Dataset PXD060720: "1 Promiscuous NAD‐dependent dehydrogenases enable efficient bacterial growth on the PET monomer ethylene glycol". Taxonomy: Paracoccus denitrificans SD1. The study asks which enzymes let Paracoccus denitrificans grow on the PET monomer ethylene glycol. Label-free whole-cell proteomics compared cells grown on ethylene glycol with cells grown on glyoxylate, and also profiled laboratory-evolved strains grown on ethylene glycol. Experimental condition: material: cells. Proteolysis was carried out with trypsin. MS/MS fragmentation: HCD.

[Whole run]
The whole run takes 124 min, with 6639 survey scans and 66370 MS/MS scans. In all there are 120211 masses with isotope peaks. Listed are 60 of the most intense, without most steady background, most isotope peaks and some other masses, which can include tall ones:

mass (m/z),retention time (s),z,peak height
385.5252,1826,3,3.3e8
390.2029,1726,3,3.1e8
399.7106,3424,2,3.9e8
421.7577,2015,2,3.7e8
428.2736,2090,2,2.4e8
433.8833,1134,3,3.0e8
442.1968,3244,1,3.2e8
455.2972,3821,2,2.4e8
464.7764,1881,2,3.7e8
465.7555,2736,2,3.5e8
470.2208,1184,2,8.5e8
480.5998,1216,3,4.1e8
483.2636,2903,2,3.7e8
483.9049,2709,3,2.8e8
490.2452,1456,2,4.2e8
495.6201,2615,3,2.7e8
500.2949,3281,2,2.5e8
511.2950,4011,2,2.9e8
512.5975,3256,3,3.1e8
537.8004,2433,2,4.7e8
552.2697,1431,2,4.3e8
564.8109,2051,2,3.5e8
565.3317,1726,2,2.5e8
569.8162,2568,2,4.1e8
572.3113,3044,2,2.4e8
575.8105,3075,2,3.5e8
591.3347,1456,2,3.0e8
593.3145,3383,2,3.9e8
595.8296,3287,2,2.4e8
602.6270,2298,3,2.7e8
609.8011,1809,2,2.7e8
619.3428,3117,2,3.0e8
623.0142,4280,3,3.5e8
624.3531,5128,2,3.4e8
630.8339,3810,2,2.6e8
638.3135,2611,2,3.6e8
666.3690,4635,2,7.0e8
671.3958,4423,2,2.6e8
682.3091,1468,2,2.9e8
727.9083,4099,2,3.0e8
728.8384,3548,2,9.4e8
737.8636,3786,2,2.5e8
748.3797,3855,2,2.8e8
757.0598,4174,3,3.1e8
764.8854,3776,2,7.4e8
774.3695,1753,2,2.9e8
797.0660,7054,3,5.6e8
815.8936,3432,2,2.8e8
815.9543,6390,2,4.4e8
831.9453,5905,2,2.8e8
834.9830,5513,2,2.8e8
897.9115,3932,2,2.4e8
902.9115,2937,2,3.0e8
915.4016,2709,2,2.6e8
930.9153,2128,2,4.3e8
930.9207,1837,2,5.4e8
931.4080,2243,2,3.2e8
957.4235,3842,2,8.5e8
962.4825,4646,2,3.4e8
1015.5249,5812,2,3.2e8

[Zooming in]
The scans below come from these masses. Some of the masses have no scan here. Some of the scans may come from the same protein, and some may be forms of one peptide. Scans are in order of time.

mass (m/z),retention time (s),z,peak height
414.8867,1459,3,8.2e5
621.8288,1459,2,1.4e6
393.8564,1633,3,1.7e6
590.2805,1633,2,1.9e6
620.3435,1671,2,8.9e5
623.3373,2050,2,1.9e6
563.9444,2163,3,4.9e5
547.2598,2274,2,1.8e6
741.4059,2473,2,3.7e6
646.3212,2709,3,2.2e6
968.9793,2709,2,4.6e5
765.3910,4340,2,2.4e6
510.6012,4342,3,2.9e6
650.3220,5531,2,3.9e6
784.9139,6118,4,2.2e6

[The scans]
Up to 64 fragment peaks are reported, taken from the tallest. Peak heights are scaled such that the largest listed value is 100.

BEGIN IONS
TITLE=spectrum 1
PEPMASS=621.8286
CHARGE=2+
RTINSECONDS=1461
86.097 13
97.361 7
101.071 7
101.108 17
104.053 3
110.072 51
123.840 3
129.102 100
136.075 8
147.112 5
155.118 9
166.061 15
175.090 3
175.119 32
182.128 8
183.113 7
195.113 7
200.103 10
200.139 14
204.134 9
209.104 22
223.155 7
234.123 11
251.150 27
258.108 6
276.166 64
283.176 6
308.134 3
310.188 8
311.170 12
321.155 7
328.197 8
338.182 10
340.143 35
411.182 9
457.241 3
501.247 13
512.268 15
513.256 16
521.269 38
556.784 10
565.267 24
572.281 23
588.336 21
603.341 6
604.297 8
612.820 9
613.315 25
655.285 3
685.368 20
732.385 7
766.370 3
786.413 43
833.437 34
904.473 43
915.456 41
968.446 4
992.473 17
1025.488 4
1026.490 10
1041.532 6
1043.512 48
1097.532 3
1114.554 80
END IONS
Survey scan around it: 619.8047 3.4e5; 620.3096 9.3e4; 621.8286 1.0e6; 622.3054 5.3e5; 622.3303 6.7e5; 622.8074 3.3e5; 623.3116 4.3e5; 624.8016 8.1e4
Peak assignments: y1 +R at 175.119 | y2 +Y at 338.182 | y3 +Y at 501.247 | y4 +A at 572.281 | y5 +L at 685.368 | y6 +T at 786.413 | y7 +E at 915.456 | y8 +Q at 1043.512 | y9 +A at 1114.554 | b2 +KA at 200.139 | b3 +Q at 328.197 | b4 +E at 457.241 | y2-NH3 at 321.155 | y8-NH3 at 1026.490 | y8-H2O(2+) at 513.256 | y9-NH3 at 1097.532 | b2-H2O at 182.128 | b2-NH3 at 183.113 | b3-H2O at 310.188 | b3-NH3 at 311.170 | a1 at 101.108 | parent-H2O(2+) at 612.820 | parent-NH3(2+) at 613.315 | int(AQ) at 200.103 | int(QE) at 258.108 | imm. L/I at 86.097 | imm. Q at 101.071 | imm. Y at 136.075
Candidate peptides:
1. KAQETLAYYR 99%
Likely co-fragmented peptide: MAHATEVLDTR, 2+, precursor 622.31. Ions: y2 at 276.166 | b3 at 340.143 | b4 at 411.182 | y5 at 603.341 | y6 at 732.385 | y7 at 833.437 | y8 at 904.473 | b9 at 968.446 | y9 at 1041.532

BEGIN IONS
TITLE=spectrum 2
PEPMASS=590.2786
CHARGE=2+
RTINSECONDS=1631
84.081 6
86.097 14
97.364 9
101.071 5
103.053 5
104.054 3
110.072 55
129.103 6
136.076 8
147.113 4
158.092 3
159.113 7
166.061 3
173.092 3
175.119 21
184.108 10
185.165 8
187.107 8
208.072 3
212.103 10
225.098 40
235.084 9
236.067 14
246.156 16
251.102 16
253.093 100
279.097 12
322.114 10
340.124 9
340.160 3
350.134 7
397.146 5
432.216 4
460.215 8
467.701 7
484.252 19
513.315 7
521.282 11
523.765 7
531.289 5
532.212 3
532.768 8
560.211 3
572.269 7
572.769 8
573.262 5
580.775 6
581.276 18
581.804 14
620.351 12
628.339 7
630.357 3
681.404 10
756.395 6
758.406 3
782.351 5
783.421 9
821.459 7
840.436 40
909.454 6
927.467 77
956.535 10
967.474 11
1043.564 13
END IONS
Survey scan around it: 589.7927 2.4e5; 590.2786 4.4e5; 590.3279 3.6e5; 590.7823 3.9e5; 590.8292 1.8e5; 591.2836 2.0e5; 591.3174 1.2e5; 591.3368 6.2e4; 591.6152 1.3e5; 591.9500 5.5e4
Peak assignments: y1 +R at 175.119 | y4 +AQF at 521.282 | y5 +V at 620.351 | y6 +Y at 783.421 | y7 +G at 840.436 | y8 +S at 927.467 | y9(2+) +H at 532.768 | b2 +DH at 253.093 | b3 +S at 340.124 | b4 +G at 397.146 | b5 +Y at 560.211 | y1-NH3 at 158.092 | y8-H2O at 909.454 | y9-H2O(2+) at 523.765 | b2-H2O at 235.084 | b3-H2O at 322.114 | a2 at 225.098 | a5 at 532.212 | parent-H2O(2+) at 581.276 | imm. Q at 101.071 | imm. H at 110.072 | imm. Y at 136.076
Candidate peptides:
1. DHSGYVAQFR 99%

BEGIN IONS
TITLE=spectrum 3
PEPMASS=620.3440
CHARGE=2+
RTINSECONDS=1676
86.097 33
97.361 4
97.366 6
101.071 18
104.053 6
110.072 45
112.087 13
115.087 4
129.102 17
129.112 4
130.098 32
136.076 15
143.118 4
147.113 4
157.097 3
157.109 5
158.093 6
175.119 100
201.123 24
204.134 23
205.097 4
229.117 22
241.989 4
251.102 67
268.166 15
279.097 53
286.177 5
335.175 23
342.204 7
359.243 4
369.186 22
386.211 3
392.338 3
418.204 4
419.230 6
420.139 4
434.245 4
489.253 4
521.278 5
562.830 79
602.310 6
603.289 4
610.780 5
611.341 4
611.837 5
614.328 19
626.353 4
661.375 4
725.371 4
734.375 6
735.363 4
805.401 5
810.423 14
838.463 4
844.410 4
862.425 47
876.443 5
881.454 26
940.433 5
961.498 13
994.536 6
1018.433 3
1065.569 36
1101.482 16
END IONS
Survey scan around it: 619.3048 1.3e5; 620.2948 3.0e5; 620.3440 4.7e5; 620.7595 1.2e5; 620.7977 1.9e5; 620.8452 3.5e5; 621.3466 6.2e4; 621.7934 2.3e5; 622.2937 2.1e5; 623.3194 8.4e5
Peak assignments: y1 +R at 175.119 | y3 +QD at 418.204 | y5 +PV at 614.328 | y10(2+) at 562.830 | b2 +DL at 229.117 | b3 +L at 342.204 | b6 +AGR at 626.353 | b10 at 1065.569 | y1-H2O at 157.109 | y1-NH3 at 158.093 | y7-NH3 at 810.423 | y8-NH3 at 881.454 | y9-NH3 at 994.536 | a2 at 201.123 | parent-H2O(2+) at 611.341 | parent-NH3(2+) at 611.837 | imm. L/I at 86.097 | imm. Q at 101.071 | imm. R-NH3 at 112.087 | imm. R at 129.112
Candidate peptides:
1. DLLAGRPVQDR 80%
2. anything else 20%

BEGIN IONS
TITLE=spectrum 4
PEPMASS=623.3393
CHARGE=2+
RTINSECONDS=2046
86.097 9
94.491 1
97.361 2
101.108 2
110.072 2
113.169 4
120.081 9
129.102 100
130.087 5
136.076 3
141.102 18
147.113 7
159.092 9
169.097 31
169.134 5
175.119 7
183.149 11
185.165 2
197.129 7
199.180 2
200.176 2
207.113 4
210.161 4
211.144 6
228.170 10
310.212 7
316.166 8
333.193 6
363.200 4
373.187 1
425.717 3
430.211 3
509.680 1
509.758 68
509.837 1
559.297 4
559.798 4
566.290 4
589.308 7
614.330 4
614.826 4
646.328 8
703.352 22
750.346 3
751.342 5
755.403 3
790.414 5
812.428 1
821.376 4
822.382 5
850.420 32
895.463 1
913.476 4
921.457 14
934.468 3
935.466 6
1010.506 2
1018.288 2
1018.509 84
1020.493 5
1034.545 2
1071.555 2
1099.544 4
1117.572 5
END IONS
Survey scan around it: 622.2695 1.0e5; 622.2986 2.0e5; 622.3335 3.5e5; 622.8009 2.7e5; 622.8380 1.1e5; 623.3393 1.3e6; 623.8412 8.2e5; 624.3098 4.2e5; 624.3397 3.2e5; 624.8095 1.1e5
Peak assignments: y1 +R at 175.119 | y5 at 589.308 | y6 +G at 646.328 | y7 +G at 703.352 | y8 +F at 850.420 | y8(2+) at 425.717 | y9 +A at 921.457 | y10 +P at 1018.509 | y10(2+) at 509.758 | y11 +V at 1117.572 | y11(2+) at 559.297 | b2 +KV at 228.170 | b11 at 1071.555 | b2-H2O at 210.161 | b2-NH3 at 211.144 | a1 at 101.108 | a2 at 200.176 | parent-H2O(2+) at 614.330 | parent-NH3(2+) at 614.826 | int(PA-CO) at 141.102 | int(PA) at 169.097 | int(VP-CO) at 169.134 | int(VP) at 197.129 | int(PAF) at 316.166 | int(PAFG) at 373.187 | int(PAFGG) at 430.211 | imm. F at 120.081 | imm. Y at 136.076 | y11(2+)+i at 559.798
Candidate peptides:
1. KVPAFGGPGPYR 99%

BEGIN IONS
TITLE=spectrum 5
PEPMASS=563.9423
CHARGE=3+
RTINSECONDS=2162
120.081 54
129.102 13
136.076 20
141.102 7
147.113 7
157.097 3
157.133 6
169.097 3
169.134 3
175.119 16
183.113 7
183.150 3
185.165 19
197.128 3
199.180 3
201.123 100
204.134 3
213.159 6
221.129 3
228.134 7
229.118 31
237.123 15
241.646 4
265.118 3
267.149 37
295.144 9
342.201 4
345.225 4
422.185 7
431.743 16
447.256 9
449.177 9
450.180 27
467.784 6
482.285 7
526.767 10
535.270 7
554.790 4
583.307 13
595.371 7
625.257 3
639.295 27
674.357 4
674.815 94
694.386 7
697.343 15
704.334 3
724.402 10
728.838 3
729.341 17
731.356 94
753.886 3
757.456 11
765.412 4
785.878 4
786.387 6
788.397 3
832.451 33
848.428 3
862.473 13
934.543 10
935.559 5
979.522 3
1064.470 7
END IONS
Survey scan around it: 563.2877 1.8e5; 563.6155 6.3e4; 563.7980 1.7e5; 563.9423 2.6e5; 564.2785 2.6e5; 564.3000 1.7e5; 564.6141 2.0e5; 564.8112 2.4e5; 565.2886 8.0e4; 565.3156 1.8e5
Peak assignments: y5 at 625.257 | y9 at 1064.470 | y11(2+) +GR at 639.295 | y12(2+) +A at 674.815 | y13(2+) +L at 731.356 | b2 +DL at 229.118 | b3 +L at 342.201 | a2 at 201.123 | int(PV-CO) at 169.134 | int(PV) at 197.128 | int(VQ) at 228.134 | imm. Y at 136.076
Candidate peptides:
1. DLLAGRPVQDRGDYD 55%
2. anything else 45%

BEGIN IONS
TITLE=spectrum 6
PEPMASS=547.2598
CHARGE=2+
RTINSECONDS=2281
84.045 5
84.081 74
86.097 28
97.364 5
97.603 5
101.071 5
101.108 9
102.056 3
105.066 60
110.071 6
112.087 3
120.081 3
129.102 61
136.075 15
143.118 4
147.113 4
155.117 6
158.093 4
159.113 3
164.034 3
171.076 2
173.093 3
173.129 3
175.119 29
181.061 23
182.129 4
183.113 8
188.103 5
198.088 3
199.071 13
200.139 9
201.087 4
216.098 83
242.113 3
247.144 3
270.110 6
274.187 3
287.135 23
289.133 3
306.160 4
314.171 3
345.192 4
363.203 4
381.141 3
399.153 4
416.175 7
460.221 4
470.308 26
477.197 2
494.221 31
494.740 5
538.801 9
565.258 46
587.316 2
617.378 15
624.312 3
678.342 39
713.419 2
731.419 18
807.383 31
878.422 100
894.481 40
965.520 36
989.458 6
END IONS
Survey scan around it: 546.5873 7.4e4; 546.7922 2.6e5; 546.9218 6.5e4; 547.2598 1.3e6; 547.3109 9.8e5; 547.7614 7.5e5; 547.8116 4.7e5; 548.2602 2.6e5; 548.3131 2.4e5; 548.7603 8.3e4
Peak assignments: y1 +R at 175.119 | y2 +M at 306.160 | y4 +GM at 494.221 | y5 +A at 565.258 | y6 +L at 678.342 | y7 +E at 807.383 | y8 +A at 878.422 | b2 +SQ at 216.098 | b3 +A at 287.135 | b4 +E at 416.175 | y1-NH3 at 158.093 | y2-NH3 at 289.133 | y4-NH3 at 477.197 | y9-NH3 at 989.458 | y9-H2O(2+) at 494.740 | b2-H2O at 198.088 | b2-NH3 at 199.071 | b3-NH3 at 270.110 | b4-NH3 at 399.153 | a2 at 188.103 | int(AE-CO) at 173.093 | int(AE) at 201.087 | int(AEL) at 314.171 | imm. E-H2O at 84.045 | imm. L/I at 86.097 | imm. Q at 101.071 | imm. E at 102.056 | imm. R-NH3 at 112.087
Candidate peptides:
1. SQAELAGMMR 99%
Likely co-fragmented peptide: KAYNFPVVR, 2+, precursor 547.31. Ions: b2 at 200.139 | y2 at 274.187 | b3 at 363.203 | y4 at 470.308 | y5 at 617.378 | b5 at 624.312 | y6 at 731.419 | y7 at 894.481 | y8 at 965.520

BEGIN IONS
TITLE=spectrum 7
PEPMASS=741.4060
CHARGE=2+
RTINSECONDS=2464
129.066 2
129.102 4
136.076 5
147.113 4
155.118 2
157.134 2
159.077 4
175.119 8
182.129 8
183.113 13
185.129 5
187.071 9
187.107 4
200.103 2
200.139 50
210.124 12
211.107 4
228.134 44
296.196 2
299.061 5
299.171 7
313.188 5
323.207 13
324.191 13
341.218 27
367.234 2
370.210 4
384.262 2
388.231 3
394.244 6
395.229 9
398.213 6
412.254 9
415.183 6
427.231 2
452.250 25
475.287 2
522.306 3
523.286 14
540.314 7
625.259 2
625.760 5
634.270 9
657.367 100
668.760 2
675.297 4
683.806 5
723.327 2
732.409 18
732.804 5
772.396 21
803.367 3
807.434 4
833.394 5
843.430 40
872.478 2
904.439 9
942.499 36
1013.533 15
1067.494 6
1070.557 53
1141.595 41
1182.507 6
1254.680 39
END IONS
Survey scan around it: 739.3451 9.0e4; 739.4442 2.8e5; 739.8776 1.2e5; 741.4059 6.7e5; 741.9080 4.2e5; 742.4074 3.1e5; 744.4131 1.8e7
Peak assignments: y1 +R at 175.119 | y4 +AAA at 388.231 | y7 +PAT at 657.367 | y8 +D at 772.396 | y9 +A at 843.430 | y10 +V at 942.499 | y11 +A at 1013.533 | y12 +G at 1070.557 | y13 +A at 1141.595 | y14 +L at 1254.680 | b2 +QV at 228.134 | b3 +L at 341.218 | b4 +A at 412.254 | b6 +GA at 540.314 | b2-H2O at 210.124 | b2-NH3 at 211.107 | b3-H2O at 323.207 | b3-NH3 at 324.191 | b4-H2O at 394.244 | b4-NH3 at 395.229 | b5-NH3 at 452.250 | b6-H2O at 522.306 | b6-NH3 at 523.286 | b9-H2O at 807.434 | a2 at 200.139 | a4 at 384.262 | int(AG) at 129.066 | int(LA-CO) at 157.134 | int(LA) at 185.129 | int(AGA) at 200.103 | int(AGAV) at 299.171 | int(LAGA) at 313.188
Candidate peptides:
1. QVLAGAVADPATAAAR 99%
Likely co-fragmented peptide: DALDYAENDGTGLK, 2+, precursor 741.34. Ions: y1 at 147.113 | b2 at 187.071 | b4 at 415.183 | y5 at 475.287 | y8 at 833.394 | y9 at 904.439 | y10 at 1067.494

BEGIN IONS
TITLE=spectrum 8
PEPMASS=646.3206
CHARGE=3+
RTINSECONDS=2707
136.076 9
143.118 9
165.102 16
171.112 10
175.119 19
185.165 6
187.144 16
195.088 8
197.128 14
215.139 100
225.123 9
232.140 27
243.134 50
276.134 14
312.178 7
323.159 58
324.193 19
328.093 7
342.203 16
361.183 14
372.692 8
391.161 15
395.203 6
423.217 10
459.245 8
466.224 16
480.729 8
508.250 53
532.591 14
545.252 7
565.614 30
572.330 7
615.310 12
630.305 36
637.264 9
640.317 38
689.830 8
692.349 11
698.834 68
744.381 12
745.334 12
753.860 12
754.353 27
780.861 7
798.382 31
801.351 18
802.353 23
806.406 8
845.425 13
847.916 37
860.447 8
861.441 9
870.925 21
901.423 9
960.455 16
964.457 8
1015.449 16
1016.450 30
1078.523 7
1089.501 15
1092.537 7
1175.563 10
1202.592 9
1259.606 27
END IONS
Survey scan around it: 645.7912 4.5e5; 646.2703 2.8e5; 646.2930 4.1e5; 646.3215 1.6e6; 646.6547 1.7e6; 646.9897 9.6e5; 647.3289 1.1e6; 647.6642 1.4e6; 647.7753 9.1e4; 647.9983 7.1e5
Peak assignments: y1 +R at 175.119 | y2 +G at 232.140 | y3 +E at 361.183 | y4 +F at 508.250 | y5(2+) +H at 323.159 | y6 +V at 744.381 | y6(2+) at 372.692 | y7 +T at 845.425 | y7(2+) at 423.217 | y8 +D at 960.455 | y8(2+) at 480.729 | y9 +E at 1089.501 | y9(2+) at 545.252 | y11 +GL at 1259.606 | y11(2+) at 630.305 | y12(2+) +H at 698.834 | y14(2+) +AQ at 798.382 | y14(3+) at 532.591 | y15(2+) +V at 847.916 | y15(3+) at 565.614 | b2 +EI at 243.134 | b3 +V at 342.203 | b10 at 1092.537 | y12-H2O(2+) at 689.830 | y13-H2O(2+) at 753.860 | y13-NH3(2+) at 754.353 | b2-H2O at 225.123 | b3-H2O at 324.193 | b11-H2O at 1175.563 | a2 at 215.139 | parent-H2O(3+) at 640.317 | int(VA-CO) at 143.118 | int(VA) at 171.112 | int(HG) at 195.088
Candidate peptides:
1. EIVAQHGLEDTVHFEGR 99%

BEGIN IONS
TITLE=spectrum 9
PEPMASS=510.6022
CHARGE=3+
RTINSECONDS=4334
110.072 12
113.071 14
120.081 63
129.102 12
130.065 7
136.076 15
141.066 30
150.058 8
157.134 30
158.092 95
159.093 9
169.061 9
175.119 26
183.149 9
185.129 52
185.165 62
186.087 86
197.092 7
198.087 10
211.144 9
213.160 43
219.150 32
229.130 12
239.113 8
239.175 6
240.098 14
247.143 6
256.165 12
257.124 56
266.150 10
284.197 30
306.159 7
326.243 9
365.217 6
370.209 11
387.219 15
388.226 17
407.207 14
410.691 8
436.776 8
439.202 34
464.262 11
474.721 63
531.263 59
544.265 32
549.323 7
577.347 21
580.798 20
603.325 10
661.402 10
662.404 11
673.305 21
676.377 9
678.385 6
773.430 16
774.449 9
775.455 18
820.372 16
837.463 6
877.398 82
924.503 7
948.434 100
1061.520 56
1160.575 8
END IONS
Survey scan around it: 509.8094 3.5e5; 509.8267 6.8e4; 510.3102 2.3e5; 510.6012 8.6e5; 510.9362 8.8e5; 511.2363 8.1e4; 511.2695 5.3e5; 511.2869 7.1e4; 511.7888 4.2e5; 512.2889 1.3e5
Peak assignments: y1 +R at 175.119 | y2 +M at 306.159 | y3 +T at 407.207 | y4 +H at 544.265 | y5 +E at 673.305 | y6 +F at 820.372 | y6(2+) at 410.691 | y7 +G at 877.398 | y7(2+) at 439.202 | y8 +A at 948.434 | y8(2+) at 474.721 | y9 +L at 1061.520 | y9(2+) at 531.263 | y10(2+) +V at 580.798 | b2 +NA at 186.087 | b3 +A at 257.124 | b4 +L at 370.209 | b2-NH3 at 169.061 | b3-H2O at 239.113 | b3-NH3 at 240.098 | a2 at 158.092 | a3 at 229.130 | int(AL-CO) at 157.134 | int(AL) at 185.129 | int(LV-CO) at 185.165 | int(LV) at 213.160 | int(AAL) at 256.165 | int(ALV) at 284.197 | int(LVL) at 326.243 | imm. H at 110.072 | imm. F at 120.081
Candidate peptides:
1. NAALVLAGFEHTMR 99%

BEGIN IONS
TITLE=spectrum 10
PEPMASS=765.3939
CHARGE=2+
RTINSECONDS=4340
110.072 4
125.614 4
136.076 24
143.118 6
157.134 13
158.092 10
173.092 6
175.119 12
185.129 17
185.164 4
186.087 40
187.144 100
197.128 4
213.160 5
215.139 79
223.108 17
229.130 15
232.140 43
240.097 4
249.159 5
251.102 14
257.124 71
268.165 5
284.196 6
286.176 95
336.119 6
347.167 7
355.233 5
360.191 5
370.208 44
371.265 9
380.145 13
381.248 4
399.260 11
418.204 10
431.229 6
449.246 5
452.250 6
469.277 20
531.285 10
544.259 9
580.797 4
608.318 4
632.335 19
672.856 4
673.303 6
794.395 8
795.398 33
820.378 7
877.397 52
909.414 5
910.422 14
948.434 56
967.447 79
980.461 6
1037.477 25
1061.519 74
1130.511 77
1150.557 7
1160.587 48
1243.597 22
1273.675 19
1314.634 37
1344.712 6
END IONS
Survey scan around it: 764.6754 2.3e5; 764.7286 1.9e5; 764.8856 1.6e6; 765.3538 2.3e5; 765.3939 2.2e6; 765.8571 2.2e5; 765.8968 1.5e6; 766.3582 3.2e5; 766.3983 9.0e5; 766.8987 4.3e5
Same neutral mass as scan 9, at another charge and at about the same time. Shared peaks include scan 9's b4, y1, y5, y6, y7, y8, y9 and y10(2+).
Peak assignments: y1 +R at 175.119 | y5 at 673.303 | y6 +F at 820.378 | y7 +G at 877.397 | y8 +A at 948.434 | y9 +L at 1061.519 | y10 +V at 1160.587 | y10(2+) at 580.797 | y11 +L at 1273.675 | y12 +A at 1344.712 | y12(2+) at 672.856 | b2 +NA at 186.087 | b3 +A at 257.124 | b4 +L at 370.208 | b5 +V at 469.277 | b3-NH3 at 240.097 | b5-NH3 at 452.250 | a2 at 158.092 | a3 at 229.130 | int(ALV) at 284.196 | int(AALV) at 355.233 | imm. H at 110.072
Candidate peptides:
1. NAALVLAGFEHTMR 90%
Likely co-fragmented peptide: TIALYGDYTLADGR, 2+, precursor 764.89. Ions: b2 at 215.139 | y2 at 232.140 | b3 at 286.176 | y3 at 347.167 | b4 at 399.260 | y4 at 418.204 | y5 at 531.285 | y6 at 632.335 | y7 at 795.398 | y8 at 910.422 | y9 at 967.447 | y10 at 1130.511 | y11 at 1243.597 | y12 at 1314.634

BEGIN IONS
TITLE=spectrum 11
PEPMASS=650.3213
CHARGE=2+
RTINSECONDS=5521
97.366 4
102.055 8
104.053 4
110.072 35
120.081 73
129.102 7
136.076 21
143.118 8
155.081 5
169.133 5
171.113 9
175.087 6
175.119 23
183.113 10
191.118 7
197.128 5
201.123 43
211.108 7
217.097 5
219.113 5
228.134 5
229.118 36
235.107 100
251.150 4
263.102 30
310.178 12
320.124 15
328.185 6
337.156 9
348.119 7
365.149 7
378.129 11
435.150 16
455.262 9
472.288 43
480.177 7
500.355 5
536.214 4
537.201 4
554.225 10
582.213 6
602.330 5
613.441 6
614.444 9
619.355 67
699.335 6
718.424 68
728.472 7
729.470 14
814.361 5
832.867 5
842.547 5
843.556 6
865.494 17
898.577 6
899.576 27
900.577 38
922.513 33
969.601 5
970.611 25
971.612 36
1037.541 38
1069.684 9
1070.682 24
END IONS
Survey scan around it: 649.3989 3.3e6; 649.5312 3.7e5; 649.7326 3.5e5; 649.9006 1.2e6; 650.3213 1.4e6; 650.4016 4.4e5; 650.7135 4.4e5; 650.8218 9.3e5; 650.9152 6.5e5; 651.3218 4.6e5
Peak assignments: y1 +R at 175.119 | y4 +PSI at 472.288 | y5 +F at 619.355 | y5(2+) at 310.178 | y6 +V at 718.424 | y7 +F at 865.494 | y8 +G at 922.513 | y9 +D at 1037.541 | b2 +DF at 263.102 | b3 +D at 378.129 | b4 +G at 435.150 | b5 +F at 582.213 | y4-NH3 at 455.262 | y5-NH3 at 602.330 | a2 at 235.107 | a5 at 554.225 | int(SI-H2O) at 183.113 | int(SI) at 201.123 | int(FDG) at 320.124 | imm. F at 120.081
Candidate peptides:
1. DFDGFVFPSIR 99%
Likely co-fragmented peptide: EVVAGLDILIVR, 2+, precursor 648.90. Ions: b2 at 229.118 | b3 at 328.185 | y4 at 500.355 | y5 at 613.441 | y8 at 898.577 | y9 at 969.601

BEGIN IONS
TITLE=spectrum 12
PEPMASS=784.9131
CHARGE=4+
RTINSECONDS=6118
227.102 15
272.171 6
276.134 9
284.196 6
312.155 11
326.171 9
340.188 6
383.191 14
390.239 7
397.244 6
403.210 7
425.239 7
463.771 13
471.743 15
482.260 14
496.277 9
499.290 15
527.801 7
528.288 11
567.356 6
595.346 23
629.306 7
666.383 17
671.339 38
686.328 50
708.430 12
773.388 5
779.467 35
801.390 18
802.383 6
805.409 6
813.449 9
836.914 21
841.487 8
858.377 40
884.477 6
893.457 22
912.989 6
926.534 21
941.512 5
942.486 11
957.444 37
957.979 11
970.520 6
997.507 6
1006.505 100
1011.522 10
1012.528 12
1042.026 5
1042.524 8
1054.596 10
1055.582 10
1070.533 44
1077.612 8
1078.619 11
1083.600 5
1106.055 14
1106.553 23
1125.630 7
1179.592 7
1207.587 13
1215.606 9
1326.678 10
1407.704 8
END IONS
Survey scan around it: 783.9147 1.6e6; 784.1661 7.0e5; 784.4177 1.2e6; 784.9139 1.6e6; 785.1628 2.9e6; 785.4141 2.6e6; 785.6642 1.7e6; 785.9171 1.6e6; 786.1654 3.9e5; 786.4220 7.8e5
Peak assignments: y2 +PR at 272.171 | y3 +M at 403.210 | y5 +PE at 629.306 | y6 +G at 686.328 | y8 +GD at 858.377 | y9 +V at 957.444 | y10 +I at 1070.533 | y11 +H at 1207.587 | y13 +SL at 1407.704 | y15(2+) +GH at 801.390 | y16(2+) +A at 836.914 | y17(2+) +L at 893.457 | y18(2+) +E at 957.979 | y19(2+) +P at 1006.505 | y19(3+) at 671.339 | y20(2+) +A at 1042.026 | y22(2+) +AG at 1106.055 | y23(2+) +F at 1179.592 | b3 +LPD at 326.171 | b4 +V at 425.239 | b5 +A at 496.277 | b6 +V at 595.346 | b7 +L at 708.430 | b8 +A at 779.467 | b9 +F at 926.534 | b11 +AG at 1054.596 | b12 +A at 1125.630 | y19-H2O(2+) at 997.507 | a4 at 397.244 | int(PE) at 227.102 | int(FAG) at 276.134 | int(AVL) at 284.196 | int(PDV) at 312.155 | int(PEL) at 340.188 | int(PDVA) at 383.191 | int(PDVAV) at 482.260 | y20(2+)+i at 1042.524 | y22(2+)+i at 1106.553
Candidate peptides:
1. LPDVAVLAFAGAPELAGHSLHIVGDGPEMPR 98%

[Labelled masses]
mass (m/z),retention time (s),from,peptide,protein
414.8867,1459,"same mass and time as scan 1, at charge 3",KAQETLAYYR,"Glycosyl transferase, group 1 (A1B878)"
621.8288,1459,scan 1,KAQETLAYYR,"Glycosyl transferase, group 1 (A1B878)"
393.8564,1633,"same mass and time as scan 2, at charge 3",DHSGYVAQFR,"Glycosyl transferase, group 1 (A1B878)"
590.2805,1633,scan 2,DHSGYVAQFR,"Glycosyl transferase, group 1 (A1B878)"
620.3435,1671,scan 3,DLLAGRPVQDR (uncertain),"Glycosyl transferase, group 1 (A1B878), if the peptide is right"
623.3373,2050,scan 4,KVPAFGGPGPYR,"Glycosyl transferase, group 1 (A1B878)"
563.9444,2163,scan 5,DLLAGRPVQDRGDYD (uncertain),"Glycosyl transferase, group 1 (A1B878), if the peptide is right"
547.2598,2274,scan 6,SQAELAGMMR,"Glycosyl transferase, group 1 (A1B878)"
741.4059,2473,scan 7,QVLAGAVADPATAAAR,"Glycosyl transferase, group 1 (A1B878)"
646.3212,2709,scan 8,EIVAQHGLEDTVHFEGR,"Glycosyl transferase, group 1 (A1B878)"
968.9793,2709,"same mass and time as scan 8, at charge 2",EIVAQHGLEDTVHFEGR,"Glycosyl transferase, group 1 (A1B878)"
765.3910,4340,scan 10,NAALVLAGFEHTMR,"Glycosyl transferase, group 1 (A1B878)"
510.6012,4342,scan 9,NAALVLAGFEHTMR,"Glycosyl transferase, group 1 (A1B878)"
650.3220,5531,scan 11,DFDGFVFPSIR,"Glycosyl transferase, group 1 (A1B878)"
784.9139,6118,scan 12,LPDVAVLAFAGAPELAGHSLHIVGDGPEMPR,"Glycosyl transferase, group 1 (A1B878)"

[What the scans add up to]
- Scans 1, 2, 4, 6, 7, 8, 9, 10, 11 and 12: 9 peptides of Glycosyl transferase, group 1 (Pden_3655, A1B878). These scans cover residues 200-213, 241-252, 264-294, 297-313, 315-335, 376-401 and 418-427 of its 442 residues. Scans 3 and 5 may belong here too.